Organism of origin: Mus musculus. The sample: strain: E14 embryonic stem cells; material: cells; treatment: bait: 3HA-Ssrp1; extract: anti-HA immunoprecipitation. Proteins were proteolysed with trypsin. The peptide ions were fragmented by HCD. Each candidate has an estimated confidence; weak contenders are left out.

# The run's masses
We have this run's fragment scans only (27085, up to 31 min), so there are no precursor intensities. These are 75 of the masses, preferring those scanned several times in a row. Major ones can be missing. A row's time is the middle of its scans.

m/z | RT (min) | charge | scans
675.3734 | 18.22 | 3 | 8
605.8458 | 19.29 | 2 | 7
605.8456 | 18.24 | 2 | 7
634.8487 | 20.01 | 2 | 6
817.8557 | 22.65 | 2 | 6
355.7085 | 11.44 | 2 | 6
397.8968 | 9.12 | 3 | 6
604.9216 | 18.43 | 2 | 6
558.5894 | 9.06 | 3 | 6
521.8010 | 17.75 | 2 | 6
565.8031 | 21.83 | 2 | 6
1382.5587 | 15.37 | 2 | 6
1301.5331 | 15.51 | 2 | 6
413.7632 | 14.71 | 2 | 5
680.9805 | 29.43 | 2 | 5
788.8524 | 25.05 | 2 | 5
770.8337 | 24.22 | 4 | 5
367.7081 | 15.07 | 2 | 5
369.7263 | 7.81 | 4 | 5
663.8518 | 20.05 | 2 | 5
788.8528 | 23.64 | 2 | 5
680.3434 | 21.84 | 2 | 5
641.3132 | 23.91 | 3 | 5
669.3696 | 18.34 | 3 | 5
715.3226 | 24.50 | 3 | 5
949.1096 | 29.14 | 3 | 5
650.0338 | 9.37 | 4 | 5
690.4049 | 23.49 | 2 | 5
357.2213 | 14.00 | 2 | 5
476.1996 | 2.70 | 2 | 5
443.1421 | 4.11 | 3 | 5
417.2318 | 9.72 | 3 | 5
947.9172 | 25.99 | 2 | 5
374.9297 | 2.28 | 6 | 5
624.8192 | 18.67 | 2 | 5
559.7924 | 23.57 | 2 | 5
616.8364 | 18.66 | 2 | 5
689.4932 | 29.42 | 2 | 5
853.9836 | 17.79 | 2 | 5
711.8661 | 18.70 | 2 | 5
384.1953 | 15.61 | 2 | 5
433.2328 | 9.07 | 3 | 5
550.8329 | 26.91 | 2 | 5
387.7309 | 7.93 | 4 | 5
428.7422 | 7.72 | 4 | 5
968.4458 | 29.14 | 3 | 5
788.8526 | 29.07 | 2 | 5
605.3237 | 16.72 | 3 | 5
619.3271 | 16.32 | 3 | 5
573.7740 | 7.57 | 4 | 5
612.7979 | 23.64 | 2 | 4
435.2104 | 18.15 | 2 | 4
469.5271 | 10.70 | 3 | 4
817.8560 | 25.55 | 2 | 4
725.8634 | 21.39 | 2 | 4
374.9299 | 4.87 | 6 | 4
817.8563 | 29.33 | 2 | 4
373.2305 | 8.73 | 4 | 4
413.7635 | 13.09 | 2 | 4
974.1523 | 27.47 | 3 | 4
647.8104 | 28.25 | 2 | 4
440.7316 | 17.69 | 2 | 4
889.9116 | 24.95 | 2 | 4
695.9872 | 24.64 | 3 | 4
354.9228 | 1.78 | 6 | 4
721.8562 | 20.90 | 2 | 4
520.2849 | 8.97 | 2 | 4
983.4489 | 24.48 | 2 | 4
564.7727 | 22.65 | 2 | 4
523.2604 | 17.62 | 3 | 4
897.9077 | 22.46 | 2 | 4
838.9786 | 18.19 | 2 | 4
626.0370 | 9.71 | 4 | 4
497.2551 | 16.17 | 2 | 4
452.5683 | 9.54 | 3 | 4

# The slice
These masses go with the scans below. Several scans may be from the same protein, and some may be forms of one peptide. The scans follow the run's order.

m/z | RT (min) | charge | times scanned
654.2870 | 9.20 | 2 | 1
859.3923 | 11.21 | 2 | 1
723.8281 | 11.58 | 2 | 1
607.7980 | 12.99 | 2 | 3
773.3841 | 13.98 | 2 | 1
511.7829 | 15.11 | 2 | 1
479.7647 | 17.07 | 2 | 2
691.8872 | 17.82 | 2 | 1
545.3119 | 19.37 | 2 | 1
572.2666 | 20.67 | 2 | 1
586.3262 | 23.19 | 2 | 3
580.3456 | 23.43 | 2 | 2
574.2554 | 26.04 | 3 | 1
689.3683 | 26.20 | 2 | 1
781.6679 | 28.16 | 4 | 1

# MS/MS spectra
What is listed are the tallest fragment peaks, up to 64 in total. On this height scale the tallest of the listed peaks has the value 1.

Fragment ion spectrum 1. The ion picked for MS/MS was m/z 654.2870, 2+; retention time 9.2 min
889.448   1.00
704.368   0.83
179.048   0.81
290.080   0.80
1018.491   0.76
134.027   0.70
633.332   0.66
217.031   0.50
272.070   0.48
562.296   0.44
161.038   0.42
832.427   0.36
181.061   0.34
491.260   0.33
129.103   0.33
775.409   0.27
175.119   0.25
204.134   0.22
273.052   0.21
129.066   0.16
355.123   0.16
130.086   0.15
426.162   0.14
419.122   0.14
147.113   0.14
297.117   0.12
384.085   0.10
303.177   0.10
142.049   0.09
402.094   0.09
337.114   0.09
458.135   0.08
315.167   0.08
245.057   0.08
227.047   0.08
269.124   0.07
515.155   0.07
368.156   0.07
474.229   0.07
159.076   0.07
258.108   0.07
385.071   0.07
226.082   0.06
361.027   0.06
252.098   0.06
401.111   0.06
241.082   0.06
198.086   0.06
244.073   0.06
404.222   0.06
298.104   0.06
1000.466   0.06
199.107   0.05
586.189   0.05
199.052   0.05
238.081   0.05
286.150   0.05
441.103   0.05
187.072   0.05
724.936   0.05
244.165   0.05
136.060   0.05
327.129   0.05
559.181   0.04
Possible identities:
1) C[+58.0055]QEGGAAAASTQR | 0.90
Fragment assignments: 129.066 -> internal-GA; 134.027 -> a1; 159.076 -> internal-AS; 175.119 -> y1; 187.072 -> internal-EG; 258.108 -> internal-QE; 272.070 -> b2-H2O; 273.052 -> b2-NH3; 286.150 -> y2-NH3; 290.080 -> b2; 303.177 -> y2; 401.111 -> b3-H2O; 402.094 -> b3-NH3; 404.222 -> y3; 419.122 -> b3; 458.135 -> b4-H2O; 474.229 -> y4-NH3; 491.260 -> y4; 515.155 -> b5-H2O; 562.296 -> y5; 586.189 -> b6-H2O; 633.332 -> y6; 704.368 -> y7; 775.409 -> y8; 832.427 -> y9; 889.448 -> y10; 1018.491 -> y11

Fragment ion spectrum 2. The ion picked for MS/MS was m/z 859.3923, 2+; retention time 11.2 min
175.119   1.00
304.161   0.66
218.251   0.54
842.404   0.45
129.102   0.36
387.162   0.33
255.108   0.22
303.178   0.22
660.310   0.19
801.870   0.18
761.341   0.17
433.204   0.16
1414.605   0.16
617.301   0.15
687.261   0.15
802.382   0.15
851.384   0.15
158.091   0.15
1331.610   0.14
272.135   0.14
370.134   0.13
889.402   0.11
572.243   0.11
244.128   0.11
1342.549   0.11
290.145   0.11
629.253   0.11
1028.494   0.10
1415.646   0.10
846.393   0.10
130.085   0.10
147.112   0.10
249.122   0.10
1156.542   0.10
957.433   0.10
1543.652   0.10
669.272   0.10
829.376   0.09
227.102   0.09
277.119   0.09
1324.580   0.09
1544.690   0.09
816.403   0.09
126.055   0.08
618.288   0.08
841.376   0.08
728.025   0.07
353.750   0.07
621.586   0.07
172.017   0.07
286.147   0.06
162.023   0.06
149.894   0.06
Possible identities:
1) DRDSQNLQAQEEER | 0.99
Fragment assignments: 158.091 -> y1-NH3; 175.119 -> y1; 255.108 -> b2-NH3; 272.135 -> b2; 286.147 -> y2-H2O; 304.161 -> y2; 370.134 -> b3-NH3; 387.162 -> b3; 433.204 -> y3; 761.341 -> y6; 801.870 -> y13^2; 829.376 -> b7; 889.402 -> y7; 957.433 -> b8; 1028.494 -> b9; 1156.542 -> b10; 1331.610 -> y11; 1414.605 -> b12; 1543.652 -> b13

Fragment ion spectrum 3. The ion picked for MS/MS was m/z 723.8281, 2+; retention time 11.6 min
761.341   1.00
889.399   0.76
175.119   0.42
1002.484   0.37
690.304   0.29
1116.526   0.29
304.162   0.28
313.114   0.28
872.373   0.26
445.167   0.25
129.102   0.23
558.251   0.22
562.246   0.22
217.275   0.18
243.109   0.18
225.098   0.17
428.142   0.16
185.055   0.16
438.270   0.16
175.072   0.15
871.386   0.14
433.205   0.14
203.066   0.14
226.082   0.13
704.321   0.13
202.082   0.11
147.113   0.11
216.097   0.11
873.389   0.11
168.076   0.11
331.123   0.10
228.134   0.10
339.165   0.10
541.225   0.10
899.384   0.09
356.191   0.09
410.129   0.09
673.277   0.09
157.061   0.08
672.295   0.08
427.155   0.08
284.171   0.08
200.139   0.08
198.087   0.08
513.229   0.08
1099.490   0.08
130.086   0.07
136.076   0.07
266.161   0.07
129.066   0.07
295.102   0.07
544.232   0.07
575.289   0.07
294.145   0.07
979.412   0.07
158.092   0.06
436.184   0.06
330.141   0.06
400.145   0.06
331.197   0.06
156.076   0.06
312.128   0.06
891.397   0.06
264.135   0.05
Relative to scan 2, this peptide measures about 271.13 Da lighter. The peaks in common include scan 2's y1, y2, y3, y6 and y7. Shifted by that mass: scan 2's b7 to 558.251 (b5 here).
Possible identities:
1) DSQNLQAQEEER | 0.99
Fragment assignments: 158.092 -> y1-NH3; 175.072 -> a2; 175.119 -> y1; 185.055 -> b2-H2O; 198.087 -> internal-SQ-H2O; 200.139 -> internal-NL-CO; 203.066 -> b2; 216.097 -> internal-SQ; 228.134 -> internal-NL; 243.109 -> internal-QN; 304.162 -> y2; 312.128 -> internal-SQN-H2O; 313.114 -> b3-H2O; 330.141 -> internal-SQN; 331.123 -> b3; 356.191 -> internal-QNL; 427.155 -> b4-H2O; 428.142 -> b4-NH3; 433.205 -> y3; 445.167 -> b4; 541.225 -> b5-NH3; 544.232 -> y4-H2O; 558.251 -> b5; 562.246 -> y4; 672.295 -> y5-H2O; 673.277 -> y5-NH3; 690.304 -> y5; 761.341 -> y6; 871.386 -> y7-H2O; 872.373 -> y7-NH3; 889.399 -> y7; 1002.484 -> y8; 1099.490 -> y9-NH3; 1116.526 -> y9

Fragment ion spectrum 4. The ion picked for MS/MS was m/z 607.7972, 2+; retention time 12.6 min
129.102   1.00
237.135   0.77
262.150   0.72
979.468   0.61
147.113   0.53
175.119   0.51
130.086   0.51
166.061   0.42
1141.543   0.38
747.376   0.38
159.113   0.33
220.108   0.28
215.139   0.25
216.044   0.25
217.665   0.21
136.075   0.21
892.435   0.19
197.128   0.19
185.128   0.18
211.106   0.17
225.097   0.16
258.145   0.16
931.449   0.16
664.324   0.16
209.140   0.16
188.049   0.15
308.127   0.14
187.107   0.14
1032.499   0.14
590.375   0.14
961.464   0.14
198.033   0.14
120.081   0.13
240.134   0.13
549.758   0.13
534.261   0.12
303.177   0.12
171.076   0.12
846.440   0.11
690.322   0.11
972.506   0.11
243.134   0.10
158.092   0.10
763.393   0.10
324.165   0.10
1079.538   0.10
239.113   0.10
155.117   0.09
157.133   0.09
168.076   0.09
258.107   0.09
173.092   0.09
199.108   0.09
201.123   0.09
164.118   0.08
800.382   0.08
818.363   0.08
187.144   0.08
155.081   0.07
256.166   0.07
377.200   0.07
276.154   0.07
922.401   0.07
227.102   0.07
Possible identities:
1) SVIDHQGAVC[+58.0055]K | 0.90
Fragment assignments: 129.102 -> y1-H2O; 130.086 -> y1-NH3; 147.113 -> y1; 159.113 -> a2; 187.107 -> b2; 308.127 -> y2; 534.261 -> b5-H2O; 800.382 -> y7

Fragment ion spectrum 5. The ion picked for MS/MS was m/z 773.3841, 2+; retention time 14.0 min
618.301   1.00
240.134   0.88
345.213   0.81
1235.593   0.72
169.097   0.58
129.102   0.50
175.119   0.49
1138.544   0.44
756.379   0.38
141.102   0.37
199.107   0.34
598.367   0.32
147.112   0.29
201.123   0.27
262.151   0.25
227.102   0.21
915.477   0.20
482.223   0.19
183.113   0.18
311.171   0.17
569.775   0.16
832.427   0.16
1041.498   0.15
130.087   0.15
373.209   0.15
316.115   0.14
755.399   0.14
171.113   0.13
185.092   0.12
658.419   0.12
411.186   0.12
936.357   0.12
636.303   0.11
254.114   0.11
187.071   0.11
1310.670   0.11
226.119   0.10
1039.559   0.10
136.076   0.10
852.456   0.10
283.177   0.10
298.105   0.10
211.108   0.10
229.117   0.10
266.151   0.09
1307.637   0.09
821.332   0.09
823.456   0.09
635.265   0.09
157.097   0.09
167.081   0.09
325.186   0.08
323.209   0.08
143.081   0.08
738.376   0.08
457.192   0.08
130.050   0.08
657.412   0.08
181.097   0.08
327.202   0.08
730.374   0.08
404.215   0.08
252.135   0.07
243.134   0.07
Possible identities:
1) AAPAPPGC[+58.0055]HQNGVIR | 0.90
Fragment assignments: 143.081 -> b2; 175.119 -> y1; 240.134 -> b3; 252.135 -> internal-PPG; 266.151 -> internal-PAP; 283.177 -> a4; 311.171 -> b4; 569.775 -> y10^2; 618.301 -> y11^2; 823.456 -> y7; 1041.498 -> y9; 1138.544 -> y10; 1235.593 -> y11

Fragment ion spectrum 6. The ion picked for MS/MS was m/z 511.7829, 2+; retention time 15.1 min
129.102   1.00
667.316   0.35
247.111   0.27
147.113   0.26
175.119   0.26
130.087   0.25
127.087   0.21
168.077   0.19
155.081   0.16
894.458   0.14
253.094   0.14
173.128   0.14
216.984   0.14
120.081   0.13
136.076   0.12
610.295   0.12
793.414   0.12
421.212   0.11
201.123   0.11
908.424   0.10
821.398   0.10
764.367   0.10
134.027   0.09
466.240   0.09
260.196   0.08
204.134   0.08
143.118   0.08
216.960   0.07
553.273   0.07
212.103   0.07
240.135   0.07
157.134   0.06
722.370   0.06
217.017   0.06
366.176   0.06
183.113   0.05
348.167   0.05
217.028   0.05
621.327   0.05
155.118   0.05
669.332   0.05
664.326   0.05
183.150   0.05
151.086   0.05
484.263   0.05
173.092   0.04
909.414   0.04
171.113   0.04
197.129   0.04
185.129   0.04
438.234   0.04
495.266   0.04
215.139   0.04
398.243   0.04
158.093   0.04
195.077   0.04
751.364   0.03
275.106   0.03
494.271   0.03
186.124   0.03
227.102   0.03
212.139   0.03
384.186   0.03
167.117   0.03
Possible identities:
1) KTATSLC[+58.0055]LK | 0.90
Fragment assignments: 129.102 -> y1-H2O; 130.087 -> y1-NH3; 147.113 -> y1; 212.139 -> b2-H2O; 260.196 -> y2; 421.212 -> y3; 621.327 -> y5; 722.370 -> y6; 793.414 -> y7; 894.458 -> y8

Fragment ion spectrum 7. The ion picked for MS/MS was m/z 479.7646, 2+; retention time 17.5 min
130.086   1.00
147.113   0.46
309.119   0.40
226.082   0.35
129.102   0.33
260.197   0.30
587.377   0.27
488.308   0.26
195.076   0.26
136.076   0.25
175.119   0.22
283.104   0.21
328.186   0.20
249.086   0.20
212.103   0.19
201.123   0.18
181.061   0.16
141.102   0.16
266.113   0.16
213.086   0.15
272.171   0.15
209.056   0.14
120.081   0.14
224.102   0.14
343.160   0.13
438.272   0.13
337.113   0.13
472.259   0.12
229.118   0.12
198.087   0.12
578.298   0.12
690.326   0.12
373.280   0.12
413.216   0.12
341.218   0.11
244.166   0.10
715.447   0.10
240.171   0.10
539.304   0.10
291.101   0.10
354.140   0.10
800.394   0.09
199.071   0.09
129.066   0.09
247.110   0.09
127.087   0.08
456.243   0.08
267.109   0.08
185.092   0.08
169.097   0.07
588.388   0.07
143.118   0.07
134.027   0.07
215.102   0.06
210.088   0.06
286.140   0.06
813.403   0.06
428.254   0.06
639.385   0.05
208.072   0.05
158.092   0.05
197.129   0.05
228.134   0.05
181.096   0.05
Possible identities:
1) ENGAVDIIK | 0.99
Fragment assignments: 129.102 -> y1-H2O; 130.086 -> y1-NH3; 147.113 -> y1; 226.082 -> b2-H2O; 228.134 -> internal-GAV; 260.197 -> y2; 283.104 -> b3-H2O; 286.140 -> internal-AVD; 328.186 -> internal-VDI; 343.160 -> internal-GAVD; 354.140 -> b4-H2O; 373.280 -> y3; 488.308 -> y4; 587.377 -> y5

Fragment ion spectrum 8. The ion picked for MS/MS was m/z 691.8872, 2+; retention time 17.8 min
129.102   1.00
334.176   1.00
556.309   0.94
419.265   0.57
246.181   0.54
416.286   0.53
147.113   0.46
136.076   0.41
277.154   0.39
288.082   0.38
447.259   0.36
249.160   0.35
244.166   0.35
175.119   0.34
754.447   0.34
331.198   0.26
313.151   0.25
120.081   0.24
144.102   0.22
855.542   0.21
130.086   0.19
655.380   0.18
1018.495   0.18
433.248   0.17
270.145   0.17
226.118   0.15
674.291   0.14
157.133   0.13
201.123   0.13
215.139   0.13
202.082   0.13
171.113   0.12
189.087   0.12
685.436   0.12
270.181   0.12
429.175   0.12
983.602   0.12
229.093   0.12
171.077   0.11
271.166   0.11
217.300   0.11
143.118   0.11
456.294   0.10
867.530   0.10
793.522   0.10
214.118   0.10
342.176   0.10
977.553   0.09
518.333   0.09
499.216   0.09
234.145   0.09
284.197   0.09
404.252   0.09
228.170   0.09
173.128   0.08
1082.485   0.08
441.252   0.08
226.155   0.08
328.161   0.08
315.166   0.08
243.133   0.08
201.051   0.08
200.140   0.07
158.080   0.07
Possible identities:
1) STVNNIVVPQSPK | 0.99
Fragment assignments: 129.102 -> y1-H2O; 130.086 -> y1-NH3; 147.113 -> y1; 171.077 -> b2-H2O; 189.087 -> b2; 226.155 -> y2-H2O; 244.166 -> y2; 270.145 -> b3-H2O; 313.151 -> internal-PQS; 315.166 -> internal-TVN; 328.161 -> internal-VNN; 331.198 -> y3; 342.176 -> internal-NNI; 499.216 -> b5-NH3; 556.309 -> y5; 655.380 -> y6; 754.447 -> y7; 867.530 -> y8

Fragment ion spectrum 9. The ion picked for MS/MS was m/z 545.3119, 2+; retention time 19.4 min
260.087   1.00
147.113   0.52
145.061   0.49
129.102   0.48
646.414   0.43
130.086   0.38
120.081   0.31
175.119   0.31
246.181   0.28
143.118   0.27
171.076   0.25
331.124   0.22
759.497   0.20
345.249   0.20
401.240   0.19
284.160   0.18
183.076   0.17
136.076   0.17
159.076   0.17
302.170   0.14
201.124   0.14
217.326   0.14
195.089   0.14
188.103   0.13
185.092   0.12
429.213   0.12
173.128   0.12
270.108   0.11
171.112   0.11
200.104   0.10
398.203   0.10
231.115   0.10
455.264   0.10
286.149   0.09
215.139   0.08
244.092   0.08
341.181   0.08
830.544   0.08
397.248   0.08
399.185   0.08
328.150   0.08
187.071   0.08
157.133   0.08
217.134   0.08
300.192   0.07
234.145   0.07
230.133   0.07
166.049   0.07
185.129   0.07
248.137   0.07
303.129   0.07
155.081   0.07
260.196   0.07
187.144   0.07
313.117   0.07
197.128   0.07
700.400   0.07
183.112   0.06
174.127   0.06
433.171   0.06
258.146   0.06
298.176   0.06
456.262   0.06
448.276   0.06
Possible identities:
1) SGDALTTVVVK | 0.99
Fragment assignments: 129.102 -> y1-H2O; 130.086 -> y1-NH3; 145.061 -> b2; 147.113 -> y1; 244.092 -> internal-GDA; 246.181 -> y2; 260.087 -> b3; 284.160 -> internal-TTV-H2O; 300.192 -> internal-TVV; 302.170 -> internal-TTV; 303.129 -> a4; 313.117 -> b4-H2O; 331.124 -> b4; 345.249 -> y3; 401.240 -> internal-TTVV; 646.414 -> y6; 759.497 -> y7

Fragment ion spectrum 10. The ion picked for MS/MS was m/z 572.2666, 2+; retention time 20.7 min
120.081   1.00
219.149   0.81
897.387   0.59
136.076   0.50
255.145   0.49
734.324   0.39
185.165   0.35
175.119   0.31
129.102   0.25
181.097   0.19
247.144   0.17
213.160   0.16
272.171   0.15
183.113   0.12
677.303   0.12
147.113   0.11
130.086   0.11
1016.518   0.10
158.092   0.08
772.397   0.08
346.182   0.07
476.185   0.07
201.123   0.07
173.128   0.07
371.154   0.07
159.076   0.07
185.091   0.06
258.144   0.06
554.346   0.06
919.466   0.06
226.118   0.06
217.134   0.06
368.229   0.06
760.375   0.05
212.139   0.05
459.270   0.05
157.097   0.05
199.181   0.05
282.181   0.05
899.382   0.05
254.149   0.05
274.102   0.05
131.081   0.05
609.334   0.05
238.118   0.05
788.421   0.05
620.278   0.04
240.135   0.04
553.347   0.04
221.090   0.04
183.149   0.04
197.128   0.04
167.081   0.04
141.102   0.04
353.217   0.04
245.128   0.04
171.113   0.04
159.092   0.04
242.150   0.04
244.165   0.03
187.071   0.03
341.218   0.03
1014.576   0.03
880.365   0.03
Possible identities:
1) FVYGGC[+58.0055]LGNR | 0.90
Fragment assignments: 120.081 -> imm(F); 136.076 -> imm(Y); 158.092 -> y1-NH3; 171.113 -> internal-LG; 175.119 -> y1; 219.149 -> a2; 221.090 -> internal-YG; 247.144 -> b2; 346.182 -> y3; 459.270 -> y4; 620.278 -> y5; 677.303 -> y6; 734.324 -> y7; 880.365 -> y8-NH3; 897.387 -> y8

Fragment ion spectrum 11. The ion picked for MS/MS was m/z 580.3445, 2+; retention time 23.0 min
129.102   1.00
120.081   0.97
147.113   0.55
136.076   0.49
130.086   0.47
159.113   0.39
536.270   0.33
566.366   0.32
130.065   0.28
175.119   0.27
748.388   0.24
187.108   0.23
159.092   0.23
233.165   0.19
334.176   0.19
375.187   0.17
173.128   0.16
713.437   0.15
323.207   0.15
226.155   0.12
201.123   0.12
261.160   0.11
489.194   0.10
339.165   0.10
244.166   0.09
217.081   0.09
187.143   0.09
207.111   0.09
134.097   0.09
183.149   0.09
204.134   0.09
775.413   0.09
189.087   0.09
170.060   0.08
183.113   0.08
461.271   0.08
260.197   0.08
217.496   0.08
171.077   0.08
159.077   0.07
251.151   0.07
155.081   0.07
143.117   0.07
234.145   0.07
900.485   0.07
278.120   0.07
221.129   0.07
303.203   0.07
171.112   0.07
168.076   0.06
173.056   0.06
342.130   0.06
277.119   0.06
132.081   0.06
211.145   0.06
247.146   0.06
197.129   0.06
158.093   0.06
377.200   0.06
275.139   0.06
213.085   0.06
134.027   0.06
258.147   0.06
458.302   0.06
Possible identities:
1) LGLKPDEFIK | 0.90
Fragment assignments: 120.081 -> imm(F); 129.102 -> y1-H2O; 130.086 -> y1-NH3; 143.117 -> a2; 147.113 -> y1; 171.112 -> b2; 260.197 -> y2; 342.130 -> internal-PDE; 748.388 -> y6; 900.485 -> b8

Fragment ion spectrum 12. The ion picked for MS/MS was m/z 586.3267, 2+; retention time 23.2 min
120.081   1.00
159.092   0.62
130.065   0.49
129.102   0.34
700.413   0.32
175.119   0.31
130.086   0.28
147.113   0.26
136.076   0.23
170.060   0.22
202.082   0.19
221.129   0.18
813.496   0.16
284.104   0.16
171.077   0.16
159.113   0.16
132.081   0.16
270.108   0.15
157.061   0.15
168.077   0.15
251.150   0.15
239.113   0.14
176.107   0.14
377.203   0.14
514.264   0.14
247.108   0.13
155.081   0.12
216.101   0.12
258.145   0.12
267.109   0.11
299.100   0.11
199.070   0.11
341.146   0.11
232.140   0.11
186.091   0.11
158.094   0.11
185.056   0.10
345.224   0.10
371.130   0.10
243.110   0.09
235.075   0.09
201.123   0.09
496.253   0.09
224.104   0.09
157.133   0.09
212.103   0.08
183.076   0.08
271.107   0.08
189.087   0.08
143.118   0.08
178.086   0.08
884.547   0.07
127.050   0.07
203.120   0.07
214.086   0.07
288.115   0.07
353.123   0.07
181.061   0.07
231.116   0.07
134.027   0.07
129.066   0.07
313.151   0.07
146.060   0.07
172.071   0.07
Possible identities:
1) ESAAINQILGR | 0.99
Fragment assignments: 158.094 -> y1-NH3; 175.119 -> y1; 189.087 -> a2; 199.070 -> b2-H2O; 232.140 -> y2; 270.108 -> b3-H2O; 288.115 -> b3; 341.146 -> b4-H2O; 345.224 -> y3; 700.413 -> y6; 813.496 -> y7; 884.547 -> y8

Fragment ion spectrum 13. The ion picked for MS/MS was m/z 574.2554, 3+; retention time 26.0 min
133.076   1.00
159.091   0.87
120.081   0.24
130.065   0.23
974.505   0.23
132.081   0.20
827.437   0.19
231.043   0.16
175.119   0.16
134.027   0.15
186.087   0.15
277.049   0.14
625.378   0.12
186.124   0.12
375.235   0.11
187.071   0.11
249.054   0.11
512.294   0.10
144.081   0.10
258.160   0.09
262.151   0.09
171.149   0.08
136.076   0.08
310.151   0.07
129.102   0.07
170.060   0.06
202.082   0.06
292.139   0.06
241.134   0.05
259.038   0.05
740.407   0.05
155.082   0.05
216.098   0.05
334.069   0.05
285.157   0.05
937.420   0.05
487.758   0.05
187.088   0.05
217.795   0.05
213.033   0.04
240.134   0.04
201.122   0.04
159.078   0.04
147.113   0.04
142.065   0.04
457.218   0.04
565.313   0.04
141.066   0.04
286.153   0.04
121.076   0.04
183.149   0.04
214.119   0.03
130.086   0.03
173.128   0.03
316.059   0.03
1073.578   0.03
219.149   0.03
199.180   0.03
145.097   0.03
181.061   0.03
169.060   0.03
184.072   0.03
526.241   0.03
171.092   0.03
Possible identities:
1) C[+58.0055]DGEANVFSDLHSLR | 0.90
Fragment assignments: 120.081 -> imm(F); 134.027 -> a1; 175.119 -> y1; 249.054 -> a2; 259.038 -> b2-H2O; 277.049 -> b2; 285.157 -> internal-ANV; 316.059 -> b3-H2O; 334.069 -> b3; 375.235 -> y3; 487.758 -> y8^2; 512.294 -> y4; 625.378 -> y5; 740.407 -> y6; 827.437 -> y7; 974.505 -> y8; 1073.578 -> y9

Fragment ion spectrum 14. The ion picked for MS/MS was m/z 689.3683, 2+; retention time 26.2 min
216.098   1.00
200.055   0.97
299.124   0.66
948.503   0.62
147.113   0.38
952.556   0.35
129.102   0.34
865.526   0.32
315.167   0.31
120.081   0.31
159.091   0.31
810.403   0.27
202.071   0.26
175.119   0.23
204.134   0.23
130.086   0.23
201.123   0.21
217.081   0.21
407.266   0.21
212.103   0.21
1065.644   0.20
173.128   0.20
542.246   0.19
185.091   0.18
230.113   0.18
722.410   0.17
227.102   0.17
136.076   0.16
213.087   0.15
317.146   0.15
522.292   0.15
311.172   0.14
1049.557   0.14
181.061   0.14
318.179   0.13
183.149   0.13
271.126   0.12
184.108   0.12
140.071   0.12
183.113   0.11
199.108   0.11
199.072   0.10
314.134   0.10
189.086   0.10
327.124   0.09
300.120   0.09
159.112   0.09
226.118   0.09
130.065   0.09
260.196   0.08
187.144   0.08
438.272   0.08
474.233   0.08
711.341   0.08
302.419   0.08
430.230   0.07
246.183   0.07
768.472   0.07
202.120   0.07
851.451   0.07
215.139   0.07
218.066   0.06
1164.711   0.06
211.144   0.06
Possible identities:
1) LSQTPESLDFLK | 0.99
Fragment assignments: 120.081 -> imm(F); 129.102 -> y1-H2O; 130.086 -> y1-NH3; 147.113 -> y1; 173.128 -> a2; 183.113 -> b2-H2O; 201.123 -> b2; 260.196 -> y2; 311.172 -> b3-H2O; 314.134 -> internal-PES; 317.146 -> internal-SQT; 407.266 -> y3; 430.230 -> b4; 522.292 -> y4; 542.246 -> internal-PESLD; 722.410 -> y6; 851.451 -> y7; 948.503 -> y8; 1049.557 -> y9

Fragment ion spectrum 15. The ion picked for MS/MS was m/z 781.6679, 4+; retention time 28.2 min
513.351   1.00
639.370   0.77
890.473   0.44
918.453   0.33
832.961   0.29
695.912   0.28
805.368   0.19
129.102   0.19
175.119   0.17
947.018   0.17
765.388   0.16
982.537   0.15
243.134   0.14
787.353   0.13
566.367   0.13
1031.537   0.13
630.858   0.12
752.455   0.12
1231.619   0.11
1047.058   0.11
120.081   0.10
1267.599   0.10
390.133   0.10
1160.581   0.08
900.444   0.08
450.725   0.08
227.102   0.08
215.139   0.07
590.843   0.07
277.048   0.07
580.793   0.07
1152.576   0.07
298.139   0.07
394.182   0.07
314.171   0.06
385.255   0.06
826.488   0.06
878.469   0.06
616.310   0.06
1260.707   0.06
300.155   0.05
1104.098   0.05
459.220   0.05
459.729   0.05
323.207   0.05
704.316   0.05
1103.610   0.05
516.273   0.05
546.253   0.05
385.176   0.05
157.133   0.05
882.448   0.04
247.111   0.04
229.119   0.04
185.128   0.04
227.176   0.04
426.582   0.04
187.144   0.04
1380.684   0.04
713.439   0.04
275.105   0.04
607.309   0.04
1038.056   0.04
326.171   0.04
Possible identities:
1) KDGSASGTTLLEALDC[+58.0055]ILPPTRPTDKPLR | 0.90
Fragment assignments: 157.133 -> internal-AL-CO; 175.119 -> y1; 185.128 -> internal-AL; 187.144 -> internal-TL-CO; 215.139 -> internal-TL; 227.102 -> b2-NH3; 227.176 -> internal-LL; 229.119 -> internal-LD; 243.134 -> internal-LE; 247.111 -> internal-C[+58.0055]I-CO; 275.105 -> internal-C[+58.0055]I; 277.048 -> internal-DC[+58.0055]; 300.155 -> internal-ALD; 314.171 -> internal-LEA; 385.255 -> y3; 390.133 -> internal-LDC[+58.0055]; 394.182 -> b9-H2O^2; 426.582 -> y11^3; 450.725 -> b10-H2O^2; 459.220 -> b5; 459.729 -> b10^2; 513.351 -> y4; 516.273 -> b11^2; 546.253 -> b6; 580.793 -> b12^2; 590.843 -> y10^2; 607.309 -> b13-H2O^2; 616.310 -> b13^2; 630.858 -> y11-NH3^2; 639.370 -> y11^2; 695.912 -> y12^2; 704.316 -> b8; 752.455 -> y13^2; 787.353 -> b9-H2O; 805.368 -> b9; 832.961 -> y14^2; 890.473 -> y15^2; 900.444 -> b10-H2O; 918.453 -> b10; 947.018 -> y16^2; 982.537 -> y17^2; 1031.537 -> b11; 1038.056 -> y18-H2O^2; 1047.058 -> y18^2; 1160.581 -> b12; 1231.619 -> b13; 1260.707 -> y11-NH3

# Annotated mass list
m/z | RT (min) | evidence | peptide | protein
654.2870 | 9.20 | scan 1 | C[+58.0055]QEGGAAAASTQR | L1td1
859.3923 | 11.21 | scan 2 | DRDSQNLQAQEEER | Snip1
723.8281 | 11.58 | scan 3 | DSQNLQAQEEER | Snip1
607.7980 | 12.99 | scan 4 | SVIDHQGAVC[+58.0055]K | Pold1
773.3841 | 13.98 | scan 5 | AAPAPPGC[+58.0055]HQNGVIR | Myo1e
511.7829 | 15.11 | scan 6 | KTATSLC[+58.0055]LK | L1td1
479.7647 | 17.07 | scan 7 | ENGAVDIIK | L1td1
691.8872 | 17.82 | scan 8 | STVNNIVVPQSPK | Tfpi
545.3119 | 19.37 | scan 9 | SGDALTTVVVK | Snip1
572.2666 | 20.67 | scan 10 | FVYGGC[+58.0055]LGNR | Tfpi
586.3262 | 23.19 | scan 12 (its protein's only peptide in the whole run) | ESAAINQILGR | Lef1 (or a close relative) (rests on one peptide)
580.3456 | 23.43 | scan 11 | LGLKPDEFIK | Pold1
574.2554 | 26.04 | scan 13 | C[+58.0055]DGEANVFSDLHSLR | L1td1
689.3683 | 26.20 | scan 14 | LSQTPESLDFLK | Myo1e
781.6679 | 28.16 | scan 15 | KDGSASGTTLLEALDC[+58.0055]ILPPTRPTDKPLR | Eef1a1

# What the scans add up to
- Scans 1, 6, 7 and 13: 4 peptides of LINE-1 type transposase domain-containing protein 1 (L1td1, Q587J6). These scans cover residues 26-34, 246-260, 450-462 and 633-641 of its 782 residues.
- Scans 2, 3 and 9: 3 peptides of Smad nuclear-interacting protein 1 (Snip1, Q8BIZ6). These scans cover residues 18-28 and 156-169 of its 383 residues.
- Scans 4 and 11: 2 peptides of DNA polymerase delta catalytic subunit (Pold1, P52431). These scans cover residues 628-637 and 1015-1025 of its 1105 residues.
- Scans 5 and 14: 2 peptides of Unconventional myosin-Ie (Myo1e, E9Q634). These scans cover residues 953-967 and 1007-1018 of its 1107 residues.
- Scans 8 and 10: 2 peptides of Tissue factor pathway inhibitor (Tfpi, O54819). These scans cover residues 149-158 and 200-212 of its 306 residues.